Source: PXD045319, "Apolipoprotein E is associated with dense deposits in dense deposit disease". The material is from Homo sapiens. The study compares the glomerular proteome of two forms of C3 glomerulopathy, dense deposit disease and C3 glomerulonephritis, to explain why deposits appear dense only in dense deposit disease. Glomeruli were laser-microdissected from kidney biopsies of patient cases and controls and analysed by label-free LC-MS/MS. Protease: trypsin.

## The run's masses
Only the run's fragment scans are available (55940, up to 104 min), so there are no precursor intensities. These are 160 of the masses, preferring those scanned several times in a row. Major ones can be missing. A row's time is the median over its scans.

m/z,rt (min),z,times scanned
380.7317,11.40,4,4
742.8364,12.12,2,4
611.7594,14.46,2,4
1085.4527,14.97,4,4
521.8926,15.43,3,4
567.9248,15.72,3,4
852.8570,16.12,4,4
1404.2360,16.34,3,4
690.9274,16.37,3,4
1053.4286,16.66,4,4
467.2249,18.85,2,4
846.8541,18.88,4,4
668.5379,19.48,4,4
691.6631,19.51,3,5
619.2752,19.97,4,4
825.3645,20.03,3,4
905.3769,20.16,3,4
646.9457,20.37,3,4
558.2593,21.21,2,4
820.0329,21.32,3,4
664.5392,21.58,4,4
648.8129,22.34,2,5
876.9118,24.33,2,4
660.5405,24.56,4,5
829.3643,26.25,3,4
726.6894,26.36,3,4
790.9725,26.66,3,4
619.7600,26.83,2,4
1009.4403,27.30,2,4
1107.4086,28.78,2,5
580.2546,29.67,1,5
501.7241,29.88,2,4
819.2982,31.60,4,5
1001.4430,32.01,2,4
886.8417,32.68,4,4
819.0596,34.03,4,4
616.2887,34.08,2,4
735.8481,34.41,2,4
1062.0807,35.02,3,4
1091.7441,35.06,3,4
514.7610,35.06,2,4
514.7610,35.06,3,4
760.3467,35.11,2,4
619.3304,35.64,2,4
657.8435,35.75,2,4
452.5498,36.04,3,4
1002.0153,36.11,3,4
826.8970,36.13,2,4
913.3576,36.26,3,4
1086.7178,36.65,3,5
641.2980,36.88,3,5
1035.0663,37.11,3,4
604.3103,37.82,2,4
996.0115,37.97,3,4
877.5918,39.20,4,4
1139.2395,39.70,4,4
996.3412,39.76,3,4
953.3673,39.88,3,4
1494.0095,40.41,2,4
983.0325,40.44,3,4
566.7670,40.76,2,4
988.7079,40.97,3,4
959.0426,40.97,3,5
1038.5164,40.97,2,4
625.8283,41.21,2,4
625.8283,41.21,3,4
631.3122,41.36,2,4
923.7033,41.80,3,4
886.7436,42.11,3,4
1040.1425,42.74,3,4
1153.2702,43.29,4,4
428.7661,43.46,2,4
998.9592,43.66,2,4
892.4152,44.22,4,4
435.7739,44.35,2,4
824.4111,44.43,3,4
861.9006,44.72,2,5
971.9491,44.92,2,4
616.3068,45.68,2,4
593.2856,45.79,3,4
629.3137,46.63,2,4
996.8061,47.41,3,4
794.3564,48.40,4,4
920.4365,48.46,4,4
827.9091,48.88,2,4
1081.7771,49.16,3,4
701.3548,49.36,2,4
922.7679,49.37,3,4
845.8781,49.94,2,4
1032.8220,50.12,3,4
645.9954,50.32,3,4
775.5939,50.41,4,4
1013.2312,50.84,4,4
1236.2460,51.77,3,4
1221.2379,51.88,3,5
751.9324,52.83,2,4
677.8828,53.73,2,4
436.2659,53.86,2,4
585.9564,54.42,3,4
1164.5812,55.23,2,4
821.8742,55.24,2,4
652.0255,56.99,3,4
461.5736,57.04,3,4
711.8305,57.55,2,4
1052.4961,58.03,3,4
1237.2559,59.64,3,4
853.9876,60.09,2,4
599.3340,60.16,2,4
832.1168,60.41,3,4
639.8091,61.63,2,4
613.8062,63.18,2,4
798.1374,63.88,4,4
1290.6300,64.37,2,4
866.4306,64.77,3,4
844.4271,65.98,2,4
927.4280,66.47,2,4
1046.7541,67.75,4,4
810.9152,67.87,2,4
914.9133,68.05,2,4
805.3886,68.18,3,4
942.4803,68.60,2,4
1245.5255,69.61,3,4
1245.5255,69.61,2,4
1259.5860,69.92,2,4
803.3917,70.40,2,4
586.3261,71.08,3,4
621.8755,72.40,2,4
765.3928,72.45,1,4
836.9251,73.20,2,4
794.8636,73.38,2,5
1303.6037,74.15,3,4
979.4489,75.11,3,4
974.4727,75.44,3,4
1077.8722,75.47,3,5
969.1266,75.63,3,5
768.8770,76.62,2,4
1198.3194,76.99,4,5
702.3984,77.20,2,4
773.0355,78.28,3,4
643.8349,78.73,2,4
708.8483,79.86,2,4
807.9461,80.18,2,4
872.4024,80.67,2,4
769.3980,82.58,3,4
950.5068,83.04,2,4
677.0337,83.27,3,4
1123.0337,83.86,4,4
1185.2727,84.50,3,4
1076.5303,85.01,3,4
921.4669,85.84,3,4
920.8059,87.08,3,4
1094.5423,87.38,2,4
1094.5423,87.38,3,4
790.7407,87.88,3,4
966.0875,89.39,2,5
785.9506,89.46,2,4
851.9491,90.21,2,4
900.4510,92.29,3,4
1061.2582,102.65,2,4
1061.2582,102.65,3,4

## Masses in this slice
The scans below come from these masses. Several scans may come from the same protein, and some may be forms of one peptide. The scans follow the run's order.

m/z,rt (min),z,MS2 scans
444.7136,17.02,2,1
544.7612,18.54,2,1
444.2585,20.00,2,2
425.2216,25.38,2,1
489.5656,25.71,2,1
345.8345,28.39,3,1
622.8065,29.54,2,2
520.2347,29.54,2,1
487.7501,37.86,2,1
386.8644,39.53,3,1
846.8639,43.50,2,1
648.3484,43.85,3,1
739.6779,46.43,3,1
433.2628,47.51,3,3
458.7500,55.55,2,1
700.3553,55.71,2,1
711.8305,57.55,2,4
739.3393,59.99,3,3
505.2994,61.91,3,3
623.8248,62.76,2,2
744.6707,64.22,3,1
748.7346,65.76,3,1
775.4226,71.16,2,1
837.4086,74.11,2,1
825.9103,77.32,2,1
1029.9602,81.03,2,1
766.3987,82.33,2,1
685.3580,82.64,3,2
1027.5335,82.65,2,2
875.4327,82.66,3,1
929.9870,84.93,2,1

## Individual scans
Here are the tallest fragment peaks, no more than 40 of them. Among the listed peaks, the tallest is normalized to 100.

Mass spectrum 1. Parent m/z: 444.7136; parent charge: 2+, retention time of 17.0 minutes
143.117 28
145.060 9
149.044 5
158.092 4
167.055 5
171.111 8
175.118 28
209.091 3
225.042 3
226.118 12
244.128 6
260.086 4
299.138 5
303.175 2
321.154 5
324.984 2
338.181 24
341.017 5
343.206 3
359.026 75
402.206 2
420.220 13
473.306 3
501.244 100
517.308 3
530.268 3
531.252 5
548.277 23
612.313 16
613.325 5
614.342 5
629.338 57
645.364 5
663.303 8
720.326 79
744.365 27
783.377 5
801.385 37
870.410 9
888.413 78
Peak identities: y3+ = 501.244, parent+ = 888.413, y4+ = 629.338, y6+ = 801.385, y1+ = 175.118, y5+ = 744.365, y2+ = 338.181, y4-NH3+ = 612.313, b2+ = 145.060, internal DK = 244.128, y2-NH3+ = 321.154, y6-H2O+ = 783.377, y1-NH3+ = 158.092, b3+ = 260.086
Plausible peptides:
* SGDKYYR [99%]
Protein: Vitronectin (VTN, P04004)

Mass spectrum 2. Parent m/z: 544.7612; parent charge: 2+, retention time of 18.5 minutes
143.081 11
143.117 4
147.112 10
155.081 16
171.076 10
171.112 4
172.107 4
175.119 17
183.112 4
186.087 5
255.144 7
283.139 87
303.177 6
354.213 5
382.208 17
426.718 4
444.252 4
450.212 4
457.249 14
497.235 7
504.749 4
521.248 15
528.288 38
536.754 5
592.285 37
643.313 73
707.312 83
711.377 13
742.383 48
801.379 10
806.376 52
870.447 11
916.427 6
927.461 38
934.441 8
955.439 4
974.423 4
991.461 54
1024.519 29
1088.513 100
Peak identities: parent+ = 1088.513, b3+ = 283.139, y7+ = 707.312, y7-CH4SO+ = 643.313, y10+ = 991.461, y8+ = 806.376, y8-CH4SO+ = 742.383, y6-CH4SO+ = 528.288, y10-CH4SO+ = 927.461, y6+ = 592.285, b4+ = 382.208, y1+ = 175.119, b2+ = 155.081, y5+ = 521.248, y5-CH4SO+ = 457.249, internal AA = 143.081, y9+ = 934.441, a3+ = 255.144, b5+ = 497.235, y9-H2O+ = 916.427, y3+ = 303.177, a4+ = 354.213, internal GQ = 186.087, y4+ = 450.212
Plausible peptides:
* PGQVDAAM[Oxidation]AGR [99%]
Protein: Vitronectin (VTN, P04004)

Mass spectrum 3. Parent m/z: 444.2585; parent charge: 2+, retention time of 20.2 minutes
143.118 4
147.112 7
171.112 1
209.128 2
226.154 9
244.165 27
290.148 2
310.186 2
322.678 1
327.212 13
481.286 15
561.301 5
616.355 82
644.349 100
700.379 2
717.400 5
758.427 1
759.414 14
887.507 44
Peak identities: b6+ = 644.349, a6+ = 616.355, parent+ = 887.507, y2+ = 244.165, b5+ = 481.286, b3+ = 327.212, y2-H2O+ = 226.154, y1+ = 147.112, y5+ = 561.301, y6+ = 717.400, a2+ = 143.118, y6-NH3+ = 700.379, b3-NH3+ = 310.186, b2+ = 171.112, b6++ = 322.678
Plausible peptides:
* AVRPGYPK [99%]
Protein: Vitronectin (VTN, P04004)

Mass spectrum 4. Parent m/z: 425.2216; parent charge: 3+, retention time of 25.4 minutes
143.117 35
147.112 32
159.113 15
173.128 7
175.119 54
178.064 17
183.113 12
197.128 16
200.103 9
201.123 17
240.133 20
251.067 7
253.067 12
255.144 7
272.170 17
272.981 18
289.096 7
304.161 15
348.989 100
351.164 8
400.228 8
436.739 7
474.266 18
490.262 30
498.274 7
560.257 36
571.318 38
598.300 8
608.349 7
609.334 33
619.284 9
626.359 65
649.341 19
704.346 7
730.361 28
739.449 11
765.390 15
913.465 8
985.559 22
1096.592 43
Peak identities: y1+ = 175.119, y9-NH3+ = 1096.592, y4+ = 560.257, y6+ = 730.361, y8+ = 985.559, y2+ = 272.170, b5-NH3+ = 598.300, y3+ = 400.228, y2-NH3+ = 255.144, y7++ = 436.739, b2+ = 289.096
Plausible peptides:
* C[Carbamidomethyl]QLK[Methyl]AVC[Carbamidomethyl]QPR [90%]
Protein: a variant or close relative of Nephronectin (NPNT, Q6UXI9)

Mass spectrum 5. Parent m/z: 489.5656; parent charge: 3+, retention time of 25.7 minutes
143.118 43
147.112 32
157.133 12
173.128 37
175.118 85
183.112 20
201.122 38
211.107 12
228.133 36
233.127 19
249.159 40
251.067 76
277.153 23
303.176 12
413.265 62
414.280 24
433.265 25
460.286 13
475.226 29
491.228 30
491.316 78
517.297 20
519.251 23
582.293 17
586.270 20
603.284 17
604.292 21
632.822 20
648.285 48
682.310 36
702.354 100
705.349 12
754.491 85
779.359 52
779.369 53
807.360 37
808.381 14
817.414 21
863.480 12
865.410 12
Peak identities: none made
Plausible peptides: no reliable match

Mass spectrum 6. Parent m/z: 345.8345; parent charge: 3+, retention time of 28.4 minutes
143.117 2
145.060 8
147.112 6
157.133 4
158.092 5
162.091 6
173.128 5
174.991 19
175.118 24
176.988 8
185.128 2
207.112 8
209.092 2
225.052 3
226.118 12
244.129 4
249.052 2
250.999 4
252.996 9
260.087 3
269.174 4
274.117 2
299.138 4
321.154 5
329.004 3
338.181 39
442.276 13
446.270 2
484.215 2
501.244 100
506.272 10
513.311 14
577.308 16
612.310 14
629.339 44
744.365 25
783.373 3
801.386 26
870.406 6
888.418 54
Relative to scan 1, this peptide measures about 147.07 Da heavier. The peaks in common include scan 1's y1+, y2+, y3+, y4+, y5+ and y6+.
Peak identities: y3+ = 501.244, y7+ = 888.418, y4+ = 629.339, y2+ = 338.181, y6+ = 801.386, y5+ = 744.365, y1+ = 175.118, y4-NH3+ = 612.310, internal SG = 145.060, a2+ = 207.112, y7-H2O+ = 870.406, y2-NH3+ = 321.154, y1-NH3+ = 158.092, internal DK = 244.129, y6-H2O+ = 783.373, internal SGD = 260.087, y3-NH3+ = 484.215, b3-H2O+ = 274.117
Plausible peptides:
* FSGDKYYR [99%]
Protein: Vitronectin (VTN, P04004)

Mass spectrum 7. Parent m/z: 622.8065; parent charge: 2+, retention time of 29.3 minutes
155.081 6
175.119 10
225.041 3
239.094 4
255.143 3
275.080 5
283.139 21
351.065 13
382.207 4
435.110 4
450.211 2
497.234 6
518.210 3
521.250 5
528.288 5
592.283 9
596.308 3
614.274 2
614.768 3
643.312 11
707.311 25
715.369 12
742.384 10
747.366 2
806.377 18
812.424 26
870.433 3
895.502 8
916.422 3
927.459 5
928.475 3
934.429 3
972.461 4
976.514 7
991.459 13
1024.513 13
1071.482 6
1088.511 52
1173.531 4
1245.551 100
Relative to scan 2, the neutral mass is about 156.09 Da heavier. The peaks in common include that scan's y1+, y4+, y5+, y6+, y7+, y8+, y9+ and y10+.
Peak identities: y11+ = 1088.511, y7+ = 707.311, internal PGQ = 283.139, y8+ = 806.377, y11-CH4SO+ = 1024.513, y10+ = 991.459, y7-CH4SO+ = 643.312, y1+ = 175.119, y8-CH4SO+ = 742.384, y6+ = 592.283, y11-NH3+ = 1071.482, internal PGQVD = 497.234, y10-CH4SO+ = 927.459, y6-CH4SO+ = 528.288, y5+ = 521.250, internal VPGQ = 382.207, y9+ = 934.429, y9-H2O+ = 916.422, y4+ = 450.211
Plausible peptides:
* GVPGQVDAAM[Oxidation]AGR [99%]
Protein: Vitronectin (VTN, P04004)

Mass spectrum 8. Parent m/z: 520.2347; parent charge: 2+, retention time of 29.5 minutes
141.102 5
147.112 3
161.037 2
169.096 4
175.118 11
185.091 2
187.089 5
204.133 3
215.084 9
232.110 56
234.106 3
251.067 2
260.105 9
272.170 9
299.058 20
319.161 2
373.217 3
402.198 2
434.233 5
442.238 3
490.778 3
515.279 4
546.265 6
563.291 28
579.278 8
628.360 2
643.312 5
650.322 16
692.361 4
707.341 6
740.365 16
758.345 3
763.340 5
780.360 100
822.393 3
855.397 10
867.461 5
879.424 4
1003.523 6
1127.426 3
Peak identities: none made
Plausible peptides: none found

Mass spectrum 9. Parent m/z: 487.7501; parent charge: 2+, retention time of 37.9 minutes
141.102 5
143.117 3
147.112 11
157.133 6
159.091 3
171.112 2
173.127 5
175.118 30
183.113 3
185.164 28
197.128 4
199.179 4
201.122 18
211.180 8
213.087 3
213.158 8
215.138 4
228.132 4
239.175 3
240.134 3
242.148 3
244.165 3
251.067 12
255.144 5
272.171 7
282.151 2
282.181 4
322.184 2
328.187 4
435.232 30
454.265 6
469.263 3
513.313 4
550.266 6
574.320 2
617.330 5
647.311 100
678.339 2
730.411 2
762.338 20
Peak identities: y5+ = 647.311, y1+ = 175.118, y3+ = 435.232, a2+ = 185.164, y6+ = 762.338, b2+ = 213.158, y2+ = 272.171, y4+ = 550.266, y2-NH3+ = 255.144, b3+ = 328.187, internal DP = 213.087
Plausible peptides:
* VLDPDYPR [99%]
Protein: Vitronectin (VTN, P04004)

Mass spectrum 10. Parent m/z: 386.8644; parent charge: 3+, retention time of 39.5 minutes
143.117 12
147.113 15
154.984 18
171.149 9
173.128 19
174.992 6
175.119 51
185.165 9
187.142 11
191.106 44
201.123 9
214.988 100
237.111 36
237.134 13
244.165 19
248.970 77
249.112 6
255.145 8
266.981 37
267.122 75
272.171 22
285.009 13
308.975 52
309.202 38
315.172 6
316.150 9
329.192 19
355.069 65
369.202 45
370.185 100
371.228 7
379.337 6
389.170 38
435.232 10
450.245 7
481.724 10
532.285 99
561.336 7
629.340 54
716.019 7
Peak identities: y4+ = 532.285, y5+ = 629.340, y1+ = 175.119, y2+ = 272.171, y3+ = 435.232, b3+ = 316.150, y2-NH3+ = 255.145, y5++ = 315.172
Plausible peptides:
* VDTVDPPYPR [99%]
Protein: Vitronectin (VTN, P04004)

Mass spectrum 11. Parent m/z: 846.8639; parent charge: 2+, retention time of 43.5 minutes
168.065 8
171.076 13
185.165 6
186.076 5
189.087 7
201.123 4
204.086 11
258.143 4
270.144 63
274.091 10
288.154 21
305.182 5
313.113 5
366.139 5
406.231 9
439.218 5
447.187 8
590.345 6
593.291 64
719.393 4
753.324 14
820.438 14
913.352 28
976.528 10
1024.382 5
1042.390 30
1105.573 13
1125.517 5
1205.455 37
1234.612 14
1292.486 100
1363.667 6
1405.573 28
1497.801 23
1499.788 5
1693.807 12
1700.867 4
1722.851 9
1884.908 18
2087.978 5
Peak identities: y10+ = 1292.486, y5+ = 593.291, b3-H2O+ = 270.144, y9+ = 1205.455, y8+ = 1042.390, y7+ = 913.352, y11+ = 1405.573, b3+ = 288.154, y6+ = 753.324, b2-H2O+ = 171.076, internal PGYE = 447.187, b2+ = 189.087, y8-H2O+ = 1024.382, y3+ = 439.218, internal TV = 201.123, y2-H2O+ = 258.143
Plausible peptides:
* STVISYEC[Carbamidomethyl]C[Carbamidomethyl]PGYEK [99%]
Protein: Transforming growth factor-beta-induced protein ig-h3 (TGFBI, Q15582)

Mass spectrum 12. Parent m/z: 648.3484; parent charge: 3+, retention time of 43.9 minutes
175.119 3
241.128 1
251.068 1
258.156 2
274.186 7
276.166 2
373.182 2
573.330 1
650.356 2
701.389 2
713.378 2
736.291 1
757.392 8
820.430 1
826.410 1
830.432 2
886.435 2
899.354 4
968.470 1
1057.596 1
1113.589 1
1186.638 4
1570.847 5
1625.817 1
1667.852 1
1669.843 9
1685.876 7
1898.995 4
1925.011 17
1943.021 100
Peak identities: parent+ = 1943.021, y1+ = 175.119, y7+ = 830.432, b10+ = 1113.589
Plausible peptides:
* [Carbamidomethyl]-GTITRIIGEDSPSRLDR [35%]
* AWSPRAKQAPRPSFSTR [10%]
Protein: Nuclear receptor corepressor 2 (NCOR2, Q9Y618), if the peptide is right

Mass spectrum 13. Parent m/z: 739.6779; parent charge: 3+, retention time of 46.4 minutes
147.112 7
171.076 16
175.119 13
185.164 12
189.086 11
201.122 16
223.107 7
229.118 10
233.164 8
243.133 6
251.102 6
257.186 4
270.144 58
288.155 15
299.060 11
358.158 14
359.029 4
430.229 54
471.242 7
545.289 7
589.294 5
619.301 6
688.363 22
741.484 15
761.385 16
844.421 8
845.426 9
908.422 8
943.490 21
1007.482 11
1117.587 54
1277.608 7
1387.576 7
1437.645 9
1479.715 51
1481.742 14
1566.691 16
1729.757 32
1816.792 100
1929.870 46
Relative to scan 11, this peptide measures about 524.30 Da heavier. Shared peaks include scan 11's b2+ and b3+. Moved by the same mass: scan 11's y5+ to 1117.587 (y10+ here), y6+ to 1277.608 (y11+ here), y7+ to 1437.645 (y12+ here), y8+ to 1566.691 (y13+ here), y9+ to 1729.757 (y14+ here).
Peak identities: y15+ = 1816.792, b3-H2O+ = 270.144, y4+ = 430.229, y10+ = 1117.587, y16+ = 1929.870, y14+ = 1729.757, internal PGYEK[Methyl]V = 688.363, y13+ = 1566.691, b2-H2O+ = 171.076, internal TV = 201.122, b3+ = 288.155, b2+ = 189.086, y12+ = 1437.645, internal SY-CO = 223.107, y11+ = 1277.608, y1+ = 147.112, internal SY = 251.102, internal PGYEK[Methyl] = 589.294
Plausible peptides:
* STVISYEC[Carbamidomethyl]C[Carbamidomethyl]PGYEK[Methyl]VPGEK [70%]
* STVISYEC[Carbamidomethyl]C[Carbamidomethyl]PGYE[Methyl]KVPGEK [15%]
Protein: Transforming growth factor-beta-induced protein ig-h3 (TGFBI, Q15582)

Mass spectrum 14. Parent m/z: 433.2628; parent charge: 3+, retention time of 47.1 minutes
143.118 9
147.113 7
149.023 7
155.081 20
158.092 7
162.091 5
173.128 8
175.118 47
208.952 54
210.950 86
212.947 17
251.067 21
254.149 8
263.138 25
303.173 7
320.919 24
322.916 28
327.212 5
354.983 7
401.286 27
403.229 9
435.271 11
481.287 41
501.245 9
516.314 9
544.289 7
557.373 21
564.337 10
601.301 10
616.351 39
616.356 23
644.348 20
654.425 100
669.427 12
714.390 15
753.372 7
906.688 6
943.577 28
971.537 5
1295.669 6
Relative to scan 3, this peptide measures about 410.26 Da heavier. The peaks in common include that scan's b3+, b5+ and b6+. Moved by the same mass: that scan's y1+ to 557.373 (y4+ here), y2+ to 654.425 (y5+ here).
Peak identities: y5+ = 654.425, y1+ = 175.118, b5+ = 481.287, y3+ = 401.286, a6+ = 616.356, y4+ = 557.373, b6+ = 644.348, y9++ = 564.337, a2+ = 143.118, y1-NH3+ = 158.092, b3+ = 327.212
Plausible peptides:
* AVRPGYPK[Formyl]LIR [90%]
Protein: Vitronectin (VTN, P04004)

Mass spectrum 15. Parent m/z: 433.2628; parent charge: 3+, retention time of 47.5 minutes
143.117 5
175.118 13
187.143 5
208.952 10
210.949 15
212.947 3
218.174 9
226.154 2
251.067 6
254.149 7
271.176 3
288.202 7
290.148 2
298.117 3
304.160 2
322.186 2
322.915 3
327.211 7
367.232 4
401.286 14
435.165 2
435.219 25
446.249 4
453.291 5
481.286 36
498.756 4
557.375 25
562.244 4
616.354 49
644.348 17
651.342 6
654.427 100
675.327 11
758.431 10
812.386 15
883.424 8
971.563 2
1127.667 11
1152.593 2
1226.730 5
The same precursor as scan 14 and at about the same time. Recurring here: scan 14's b3+, b5+, b6+, y1+, y3+, y4+ and y5+.
Peak identities: y5+ = 654.427, a6+ = 616.354, b5+ = 481.286, y4+ = 557.375, b6+ = 644.348, y3+ = 401.286, y1+ = 175.118, y9+ = 1127.667, internal PK[Formyl] = 254.149, b3+ = 327.211, y2+ = 288.202, a2+ = 143.117, y10+ = 1226.730, a5+ = 453.291, internal PK[Formyl]L = 367.232, y2-NH3+ = 271.176, y8+ = 971.563, internal PK[Formyl]-CO = 226.154
Plausible peptides:
* AVRPGYPK[Formyl]LIR [90%]
Protein: Vitronectin (VTN, P04004)

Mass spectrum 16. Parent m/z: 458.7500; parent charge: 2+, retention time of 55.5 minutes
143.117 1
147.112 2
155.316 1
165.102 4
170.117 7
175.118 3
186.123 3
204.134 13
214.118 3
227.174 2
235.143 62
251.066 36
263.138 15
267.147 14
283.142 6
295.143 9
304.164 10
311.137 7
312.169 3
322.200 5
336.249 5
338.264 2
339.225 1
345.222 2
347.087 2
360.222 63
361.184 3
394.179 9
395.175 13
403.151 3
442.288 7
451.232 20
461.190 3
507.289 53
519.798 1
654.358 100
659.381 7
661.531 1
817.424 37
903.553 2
Peak identities: y5+ = 654.358, y3+ = 360.222, a2+ = 235.143, y4+ = 507.289, y6+ = 817.424, internal FFK[Formyl] = 451.232, b2+ = 263.138, internal FF-CO = 267.147, y2+ = 204.134, internal FK[Formyl] = 304.164, internal FF = 295.143, internal YF = 311.137, internal YF-CO = 283.142, y2-H2O+ = 186.123, internal K[Formyl]G = 214.118, internal FK[Formyl]G = 361.184, y1+ = 147.112
Plausible peptides:
* VYFFK[Formyl]GK [90%]
Protein: Vitronectin (VTN, P04004) (or a close relative)

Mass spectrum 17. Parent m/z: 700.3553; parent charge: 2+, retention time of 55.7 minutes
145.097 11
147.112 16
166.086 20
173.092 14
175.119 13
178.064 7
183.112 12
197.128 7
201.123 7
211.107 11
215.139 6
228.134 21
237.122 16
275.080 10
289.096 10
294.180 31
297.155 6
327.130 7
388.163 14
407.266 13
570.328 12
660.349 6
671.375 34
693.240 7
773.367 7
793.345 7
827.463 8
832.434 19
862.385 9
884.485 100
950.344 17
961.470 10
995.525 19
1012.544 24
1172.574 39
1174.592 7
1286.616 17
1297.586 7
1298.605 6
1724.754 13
Peak identities: y7+ = 884.485, y9+ = 1172.574, y5+ = 671.375, y2+ = 294.180, y8+ = 1012.544, b2+ = 228.134, y8-NH3+ = 995.525, y10+ = 1286.616, y1+ = 147.112, b3+ = 388.163, y3+ = 407.266, y4+ = 570.328, b2-NH3+ = 211.107, internal NC[Carbamidomethyl] = 275.080, internal C[Carbamidomethyl]Q = 289.096, y6+ = 827.463
Plausible peptides:
* INC[Carbamidomethyl]QGK[Formyl]TYLFK [90%]
Protein: Vitronectin (VTN, P04004)

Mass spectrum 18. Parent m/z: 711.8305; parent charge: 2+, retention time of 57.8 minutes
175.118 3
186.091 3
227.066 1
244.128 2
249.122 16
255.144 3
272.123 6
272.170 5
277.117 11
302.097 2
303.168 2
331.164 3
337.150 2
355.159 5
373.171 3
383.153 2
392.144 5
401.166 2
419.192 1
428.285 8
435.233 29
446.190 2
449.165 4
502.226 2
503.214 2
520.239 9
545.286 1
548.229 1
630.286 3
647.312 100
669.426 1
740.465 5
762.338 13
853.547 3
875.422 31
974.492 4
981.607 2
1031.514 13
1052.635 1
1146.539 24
Compared with scan 9, this peptide measures about 448.16 Da heavier. Recurring here: that scan's y1+, y2+, y3+, y5+ and y6+.
Peak identities: y5+ = 647.312, y7+ = 875.422, y3+ = 435.233, y10+ = 1146.539, a2+ = 249.122, y9+ = 1031.514, y6+ = 762.338, b2+ = 277.117, a5+ = 520.239, internal DGV = 272.123, y2+ = 272.170, b3+ = 392.144, y8+ = 974.492, b4+ = 449.165, y1+ = 175.118, y5-NH3+ = 630.286, y2-NH3+ = 255.144, internal EDGV = 401.166, internal EDG = 302.097, b5+ = 548.229
Plausible peptides:
* FEDGVLDPDYPR [99%]
Protein: Vitronectin (VTN, P04004)

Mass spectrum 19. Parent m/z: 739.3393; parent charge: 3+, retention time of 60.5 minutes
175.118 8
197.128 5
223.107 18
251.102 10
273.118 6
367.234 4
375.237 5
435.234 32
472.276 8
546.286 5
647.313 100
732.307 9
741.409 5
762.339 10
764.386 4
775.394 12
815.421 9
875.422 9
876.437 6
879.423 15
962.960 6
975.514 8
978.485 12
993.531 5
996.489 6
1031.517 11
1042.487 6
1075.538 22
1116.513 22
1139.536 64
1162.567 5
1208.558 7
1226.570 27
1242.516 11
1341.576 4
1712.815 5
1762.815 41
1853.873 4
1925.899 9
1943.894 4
Peak identities: y5+ = 647.313, y14-H2O+ = 1762.815, y3+ = 435.234, b10+ = 1242.516, y9+ = 1031.517, y6+ = 762.339, y7+ = 875.422, y1+ = 175.118, b3+ = 273.118, y15+ = 1943.894, b11+ = 1341.576
Plausible peptides:
* GSQYW[Oxidation]RFEDGVLDPDYPR [35%]
Protein: Vitronectin (VTN, P04004), if the peptide is right

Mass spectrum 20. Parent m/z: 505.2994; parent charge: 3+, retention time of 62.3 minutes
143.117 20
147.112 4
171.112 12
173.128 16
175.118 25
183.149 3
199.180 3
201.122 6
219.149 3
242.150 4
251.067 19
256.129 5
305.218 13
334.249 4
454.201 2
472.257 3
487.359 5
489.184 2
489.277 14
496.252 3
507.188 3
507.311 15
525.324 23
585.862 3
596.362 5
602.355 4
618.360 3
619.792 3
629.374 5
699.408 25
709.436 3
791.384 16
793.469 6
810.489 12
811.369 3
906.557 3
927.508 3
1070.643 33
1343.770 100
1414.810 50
Peak identities: y12+ = 1343.770, y13+ = 1414.810, y9+ = 1070.643, y1+ = 175.118, y4+ = 525.324, a2+ = 143.117, y4-H2O+ = 507.311, b2+ = 171.112, y7+ = 810.489, y7-NH3+ = 793.469, y5+ = 596.362, y8-NH3+ = 906.557
Plausible peptides:
* VASSVFITLAPPRR [99%]
Protein: Filamin-binding LIM protein 1 (FBLIM1, Q8WUP2)

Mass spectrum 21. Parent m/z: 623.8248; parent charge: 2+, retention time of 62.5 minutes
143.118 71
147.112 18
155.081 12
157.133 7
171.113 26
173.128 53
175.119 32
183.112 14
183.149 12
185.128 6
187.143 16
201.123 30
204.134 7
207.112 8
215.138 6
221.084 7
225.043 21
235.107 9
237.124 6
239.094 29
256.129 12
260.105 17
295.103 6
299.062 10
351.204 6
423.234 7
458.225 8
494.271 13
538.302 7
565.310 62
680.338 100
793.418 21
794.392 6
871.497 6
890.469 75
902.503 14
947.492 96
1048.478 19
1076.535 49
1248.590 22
Peak identities: y6+ = 680.338, y9+ = 947.492, y8+ = 890.469, a2+ = 143.118, y5+ = 565.310, y10+ = 1076.535, y1+ = 175.119, b2+ = 171.113, y7+ = 793.418, y4+ = 494.271, internal GP = 155.081, y3+ = 423.234
Plausible peptides:
* GIEGPIDAAFTR [99%]
Protein: Vitronectin (VTN, P04004)

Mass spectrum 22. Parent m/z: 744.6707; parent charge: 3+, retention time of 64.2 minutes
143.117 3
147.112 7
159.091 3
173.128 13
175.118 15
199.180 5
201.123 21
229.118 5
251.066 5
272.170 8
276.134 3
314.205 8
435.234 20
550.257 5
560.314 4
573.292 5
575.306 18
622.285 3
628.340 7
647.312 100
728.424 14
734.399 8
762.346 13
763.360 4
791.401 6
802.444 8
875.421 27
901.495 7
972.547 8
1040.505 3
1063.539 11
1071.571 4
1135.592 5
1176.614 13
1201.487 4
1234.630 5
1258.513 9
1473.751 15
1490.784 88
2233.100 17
Against scan 18, this peptide measures about 809.34 Da heavier. The peaks in common include scan 18's y1+, y2+, y3+, y5+, y6+ and y7+. Moved by the same mass: scan 18's b3+ to 1201.487 (b9+ here), b4+ to 1258.513 (b10+ here).
Peak identities: y5+ = 647.312, y7+ = 875.421, y3+ = 435.234, y1+ = 175.118, y6+ = 762.346, b10+ = 1258.513, y2+ = 272.170, y4+ = 550.257, b9+ = 1201.487, immonium W = 159.091
Plausible peptides:
* GSQYW[Dioxidation]RFEDGVLDPDYPR [75%]
Protein: Vitronectin (VTN, P04004), if the peptide is right

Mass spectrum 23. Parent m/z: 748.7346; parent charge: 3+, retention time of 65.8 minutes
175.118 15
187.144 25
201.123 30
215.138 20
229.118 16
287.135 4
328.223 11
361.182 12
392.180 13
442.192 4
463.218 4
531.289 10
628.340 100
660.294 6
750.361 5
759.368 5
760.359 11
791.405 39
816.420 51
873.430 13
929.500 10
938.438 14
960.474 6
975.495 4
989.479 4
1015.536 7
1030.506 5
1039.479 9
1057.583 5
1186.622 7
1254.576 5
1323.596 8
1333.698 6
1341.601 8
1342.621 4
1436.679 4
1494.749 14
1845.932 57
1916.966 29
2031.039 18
Peak identities: y16+ = 1845.932, y7+ = 816.420, y17+ = 1916.966, a2+ = 187.144, b2+ = 215.138, y1+ = 175.118, b3+ = 328.223, y8+ = 929.500, y18++ = 1015.536, y10+ = 1186.622, internal PTNEAF = 660.294, y11+ = 1333.698, y9+ = 1057.583, internal PTNE = 442.192
Plausible peptides:
* TLLAPTNEAFEKIPSETLNR [90%]
Protein: Transforming growth factor-beta-induced protein ig-h3 (TGFBI, Q15582)

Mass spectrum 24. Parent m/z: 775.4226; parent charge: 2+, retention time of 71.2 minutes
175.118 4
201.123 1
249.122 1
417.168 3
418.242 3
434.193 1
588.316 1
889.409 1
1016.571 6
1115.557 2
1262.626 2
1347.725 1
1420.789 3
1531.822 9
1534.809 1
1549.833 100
Peak identities: parent+ = 1549.833, y8+ = 1016.571, y1+ = 175.118, y3-NH3+ = 418.242, y11+ = 1420.789, b9+ = 1115.557, b10+ = 1262.626, b7+ = 889.409, a2+ = 249.122
Plausible peptides:
* EFTRPEEIIFLR [99%]
Protein: Fibulin-1 (FBLN1, P23142)

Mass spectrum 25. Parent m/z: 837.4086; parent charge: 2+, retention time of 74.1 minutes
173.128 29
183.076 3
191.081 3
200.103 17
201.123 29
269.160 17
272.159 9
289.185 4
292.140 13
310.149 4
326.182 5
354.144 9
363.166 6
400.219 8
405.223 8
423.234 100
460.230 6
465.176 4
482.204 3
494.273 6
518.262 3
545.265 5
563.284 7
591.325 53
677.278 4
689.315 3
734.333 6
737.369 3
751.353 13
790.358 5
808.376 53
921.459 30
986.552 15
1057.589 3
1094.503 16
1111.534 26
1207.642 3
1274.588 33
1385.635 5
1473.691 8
Peak identities: y4+ = 423.234, y8+ = 808.376, y6+ = 591.325, y11+ = 1274.588, y9+ = 921.459, a2+ = 173.128, b2+ = 201.123, y10+ = 1111.534, internal AQ = 200.103, y2+ = 269.160, y7+ = 751.353, internal PGH = 292.140, b3+ = 272.159, internal YW[Trp->Kynurenin] = 354.144, b4+ = 400.219, y13+ = 1473.691, y4-H2O+ = 405.223, b5+ = 563.284, y5+ = 494.273, internal AQY = 363.166, internal PAPGH = 460.230, y12-NH3+ = 1385.635, y3+ = 326.182, internal QYW[Trp->Kynurenin] = 482.204
Plausible peptides:
* SIAQYW[Trp->Kynurenin]LGC[Carbamidomethyl]PAPGHL [90%]
Protein: Vitronectin (VTN, P04004)

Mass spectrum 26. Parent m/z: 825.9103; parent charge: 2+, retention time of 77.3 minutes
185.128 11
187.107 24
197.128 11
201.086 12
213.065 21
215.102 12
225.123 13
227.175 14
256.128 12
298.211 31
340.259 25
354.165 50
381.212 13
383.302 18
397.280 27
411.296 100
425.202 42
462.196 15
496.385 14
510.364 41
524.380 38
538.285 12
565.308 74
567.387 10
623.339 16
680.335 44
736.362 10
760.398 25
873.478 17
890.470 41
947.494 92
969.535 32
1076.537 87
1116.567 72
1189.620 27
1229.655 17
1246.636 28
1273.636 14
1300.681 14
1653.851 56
Compared with scan 21, this peptide measures about 404.17 Da heavier. Shared peaks include that scan's y5+, y6+, y8+, y9+ and y10+.
Peak identities: y9+ = 947.494, y10+ = 1076.537, y5+ = 565.308, y6+ = 680.335, y8+ = 890.470, y12+ = 1246.636, y11+ = 1189.620, a2+ = 187.107, b4+ = 462.196, b2+ = 215.102
Plausible peptides:
* DVW[Trp->Kynurenin]GIEGPIDAAFTR [90%]
Protein: Vitronectin (VTN, P04004)

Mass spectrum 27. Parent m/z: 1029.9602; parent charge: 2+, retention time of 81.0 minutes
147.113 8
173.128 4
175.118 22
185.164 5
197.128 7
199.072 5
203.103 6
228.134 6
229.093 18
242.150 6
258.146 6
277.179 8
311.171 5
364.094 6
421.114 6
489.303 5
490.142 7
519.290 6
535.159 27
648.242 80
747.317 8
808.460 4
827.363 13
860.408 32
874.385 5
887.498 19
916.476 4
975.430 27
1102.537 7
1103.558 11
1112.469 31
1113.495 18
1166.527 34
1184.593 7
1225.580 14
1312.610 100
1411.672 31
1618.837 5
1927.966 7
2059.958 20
Peak identities: y10+ = 1312.610, b6+ = 648.242, y6+ = 860.408, y11+ = 1411.672, y8+ = 1112.469, y7+ = 975.430, b5+ = 535.159, y1+ = 175.118, internal GGN = 229.093, y9+ = 1225.580, b7+ = 747.317, b4+ = 421.114, internal NL = 228.134, b3+ = 364.094
Plausible peptides:
* C[Pyro-carbamidomethyl]YGGNLVSIHDFNFNYR [70%]
Protein: Proteoglycan 3 (PRG3, Q9Y2Y8), if the peptide is right

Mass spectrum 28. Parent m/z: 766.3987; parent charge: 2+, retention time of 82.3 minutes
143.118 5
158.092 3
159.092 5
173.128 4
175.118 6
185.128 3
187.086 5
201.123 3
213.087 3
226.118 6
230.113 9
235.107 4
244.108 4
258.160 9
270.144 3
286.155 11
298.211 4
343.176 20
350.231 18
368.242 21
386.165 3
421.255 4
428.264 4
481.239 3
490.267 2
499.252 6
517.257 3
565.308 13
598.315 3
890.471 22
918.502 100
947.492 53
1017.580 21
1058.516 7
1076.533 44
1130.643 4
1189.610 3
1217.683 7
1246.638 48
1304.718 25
Relative to scan 21, this peptide measures about 285.15 Da heavier. Recurring here: that scan's y1+, y5+, y8+, y9+ and y10+.
Peak identities: y9+ = 947.492, y12+ = 1246.638, y10+ = 1076.533, y8+ = 890.471, b3+ = 343.176, y5+ = 565.308, b2+ = 286.155, a2+ = 258.160, y10-H2O+ = 1058.516, y1+ = 175.118, immonium W = 159.092, internal WG = 244.108, y1-NH3+ = 158.092, y11+ = 1189.610
Plausible peptides:
* VWGIEGPIDAAFTR [99%]
Protein: Vitronectin (VTN, P04004)

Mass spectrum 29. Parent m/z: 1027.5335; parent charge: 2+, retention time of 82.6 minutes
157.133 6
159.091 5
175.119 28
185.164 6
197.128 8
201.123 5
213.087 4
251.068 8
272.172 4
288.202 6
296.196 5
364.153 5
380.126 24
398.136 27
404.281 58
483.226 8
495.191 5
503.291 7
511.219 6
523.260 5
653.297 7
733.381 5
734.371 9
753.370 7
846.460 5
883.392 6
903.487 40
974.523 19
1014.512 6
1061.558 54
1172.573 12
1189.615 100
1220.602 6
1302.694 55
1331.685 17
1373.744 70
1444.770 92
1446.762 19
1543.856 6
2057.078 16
Peak identities: y11+ = 1189.615, y14+ = 1444.770, y13+ = 1373.744, y12+ = 1302.694, y10+ = 1061.558, y8+ = 903.487, y1+ = 175.119, b3+ = 398.136, b3-H2O+ = 380.126, y9+ = 974.523, internal SM[Dioxidation] = 251.068, a4+ = 483.226, y4+ = 503.291, b4+ = 511.219, y6+ = 733.381, internal SM[Dioxidation]L = 364.153, y7+ = 846.460
Plausible peptides:
* FSM[Dioxidation]LVAAIQSAGLTETLNR [85%]
Protein: Transforming growth factor-beta-induced protein ig-h3 (TGFBI, Q15582)

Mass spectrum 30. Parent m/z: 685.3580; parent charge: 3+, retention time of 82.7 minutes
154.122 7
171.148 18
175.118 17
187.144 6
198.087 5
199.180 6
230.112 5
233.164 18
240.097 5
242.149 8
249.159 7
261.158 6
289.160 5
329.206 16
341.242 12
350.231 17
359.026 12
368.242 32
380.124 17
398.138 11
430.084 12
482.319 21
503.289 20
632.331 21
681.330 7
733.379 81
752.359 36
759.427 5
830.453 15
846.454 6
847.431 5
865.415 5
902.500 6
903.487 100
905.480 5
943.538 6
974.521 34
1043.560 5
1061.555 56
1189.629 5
The same neutral mass as scan 29, in a different charge state and at about the same time. Shared peaks include that scan's y1+, y4+, y6+, y7+, y8+, y9+, y10+ and y11+.
Peak identities: y8+ = 903.487, y6+ = 733.379, y10+ = 1061.555, b7+ = 752.359, y9+ = 974.521, y5+ = 632.331, y4+ = 503.289, y1+ = 175.118, b3-H2O+ = 380.124, b3+ = 398.138, internal IQ = 242.149, b6+ = 681.330, y7+ = 846.454, b8-H2O+ = 847.431, y10-H2O+ = 1043.560, y2+ = 289.160, y11+ = 1189.629
Plausible peptides:
* FSM[Dioxidation]LVAAIQSAGLTETLNR [85%]
Protein: Transforming growth factor-beta-induced protein ig-h3 (TGFBI, Q15582)

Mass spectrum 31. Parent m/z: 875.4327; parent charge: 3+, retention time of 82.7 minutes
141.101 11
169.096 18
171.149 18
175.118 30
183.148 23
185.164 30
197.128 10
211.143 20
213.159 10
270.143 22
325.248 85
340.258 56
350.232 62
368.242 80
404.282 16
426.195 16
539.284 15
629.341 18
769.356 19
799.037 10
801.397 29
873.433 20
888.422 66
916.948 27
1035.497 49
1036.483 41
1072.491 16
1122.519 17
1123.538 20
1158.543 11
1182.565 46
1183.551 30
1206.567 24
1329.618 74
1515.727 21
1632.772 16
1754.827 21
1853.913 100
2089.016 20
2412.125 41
Compared with scan 6, this peptide measures about 1588.79 Da heavier. Recurring here: that scan's y1+, y4+, y6+ and y7+.
Peak identities: y15+ = 1853.913, y10+ = 1329.618, y7+ = 888.422, y8+ = 1035.497, y9+ = 1182.565, y20+ = 2412.125, y1+ = 175.118, a2+ = 185.164, y6+ = 801.397, y20++ = 1206.567, internal PI-CO = 183.148, internal PAT = 270.143, y12+ = 1515.727, internal PI = 211.143, internal PA = 169.096, y4+ = 629.341, y18++ = 1122.519, internal PA-CO = 141.101, b2+ = 213.159, internal VP = 197.128
Plausible peptides:
* LVPATC[Carbamidomethyl]EPIQSVFFFSGDKYYR [99%]
Protein: Vitronectin (VTN, P04004)

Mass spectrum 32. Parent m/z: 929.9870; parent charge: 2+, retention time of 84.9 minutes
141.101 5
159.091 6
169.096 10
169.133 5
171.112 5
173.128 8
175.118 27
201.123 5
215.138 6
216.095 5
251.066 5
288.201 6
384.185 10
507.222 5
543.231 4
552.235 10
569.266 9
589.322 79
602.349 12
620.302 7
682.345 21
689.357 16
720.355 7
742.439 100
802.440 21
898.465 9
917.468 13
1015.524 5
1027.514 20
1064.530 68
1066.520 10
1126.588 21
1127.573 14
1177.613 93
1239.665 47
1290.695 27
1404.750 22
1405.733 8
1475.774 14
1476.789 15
Peak identities: y10+ = 1177.613, y10++ = 589.322, y9+ = 1064.530, y11+ = 1290.695, y1+ = 175.118, y12+ = 1404.750, y7+ = 802.440, b7+ = 682.345, y6+ = 689.357, y13+ 13C = 1476.789, y13+ = 1475.774, y8+ = 917.468, b4+ = 384.185, b2+ = 169.096, b6-NH3+ = 552.235, b6+ = 569.266, internal IT = 215.138, y2+ = 288.201, internal SQ = 216.095, a2+ = 141.101
Plausible peptides:
* PASQANIIFDITEGNLR [99%]
Protein: Fibulin-1 (FBLN1, P23142)

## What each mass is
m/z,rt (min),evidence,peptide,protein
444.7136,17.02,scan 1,SGDKYYR,VTN
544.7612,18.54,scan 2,PGQVDAAM[Oxidation]AGR,VTN
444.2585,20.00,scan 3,AVRPGYPK,VTN
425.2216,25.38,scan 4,C[Carbamidomethyl]QLK[Methyl]AVC[Carbamidomethyl]QPR,a variant or close relative of NPNT
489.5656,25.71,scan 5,not assigned,-
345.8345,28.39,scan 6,FSGDKYYR,VTN
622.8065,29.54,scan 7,GVPGQVDAAM[Oxidation]AGR,VTN
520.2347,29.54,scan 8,not assigned,-
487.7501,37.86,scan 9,VLDPDYPR,VTN
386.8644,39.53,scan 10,VDTVDPPYPR,VTN
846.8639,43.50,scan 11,STVISYEC[Carbamidomethyl]C[Carbamidomethyl]PGYEK,TGFBI
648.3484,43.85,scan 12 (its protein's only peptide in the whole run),[Carbamidomethyl]-GTITRIIGEDSPSRLDR (only a guess),"NCOR2, if the peptide is right (rests on one peptide)"
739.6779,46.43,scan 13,STVISYEC[Carbamidomethyl]C[Carbamidomethyl]PGYEK[Methyl]VPGEK (site uncertain),TGFBI
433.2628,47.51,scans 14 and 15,AVRPGYPK[Formyl]LIR,VTN
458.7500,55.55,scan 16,VYFFK[Formyl]GK,VTN (or a close relative)
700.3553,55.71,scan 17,INC[Carbamidomethyl]QGK[Formyl]TYLFK,VTN
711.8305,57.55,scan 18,FEDGVLDPDYPR,VTN
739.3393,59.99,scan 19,GSQYW[Oxidation]RFEDGVLDPDYPR (only a guess),"VTN, if the peptide is right"
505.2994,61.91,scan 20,VASSVFITLAPPRR,FBLIM1
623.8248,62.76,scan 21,GIEGPIDAAFTR,VTN
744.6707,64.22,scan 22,GSQYW[Dioxidation]RFEDGVLDPDYPR (uncertain),"VTN, if the peptide is right"
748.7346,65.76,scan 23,TLLAPTNEAFEKIPSETLNR,TGFBI
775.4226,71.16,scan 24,EFTRPEEIIFLR,FBLN1
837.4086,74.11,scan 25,SIAQYW[Trp->Kynurenin]LGC[Carbamidomethyl]PAPGHL,VTN
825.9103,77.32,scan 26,DVW[Trp->Kynurenin]GIEGPIDAAFTR,VTN
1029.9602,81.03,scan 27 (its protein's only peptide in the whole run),C[Pyro-carbamidomethyl]YGGNLVSIHDFNFNYR (uncertain),"PRG3, if the peptide is right (rests on one peptide)"
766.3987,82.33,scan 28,VWGIEGPIDAAFTR,VTN
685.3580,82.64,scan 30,FSM[Dioxidation]LVAAIQSAGLTETLNR,TGFBI
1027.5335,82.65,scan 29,FSM[Dioxidation]LVAAIQSAGLTETLNR,TGFBI
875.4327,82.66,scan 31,LVPATC[Carbamidomethyl]EPIQSVFFFSGDKYYR,VTN
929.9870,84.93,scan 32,PASQANIIFDITEGNLR,FBLN1

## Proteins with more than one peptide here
- Scans 1, 2, 3, 6, 7, 9, 10, 14, 15, 16, 17, 18, 21, 25, 26, 28 and 31: 16 peptides of Vitronectin (VTN, P04004). These scans cover residues 187-223, 230-241, 271-277, 341-353, 425-446 and 454-478 of its 478 residues. 1 of the peptides could also come from a close relative. Scans 19 and 22 may belong here too.
- Scans 11, 13, 23, 29 and 30: 4 peptides of Transforming growth factor-beta-induced protein ig-h3 (TGFBI, Q15582). These scans cover residues 77-95, 276-295 and 515-533 of its 683 residues.
- Scans 24 and 32: 2 peptides of Fibulin-1 (FBLN1, P23142). These scans cover residues 608-619 and 626-642 of its 703 residues.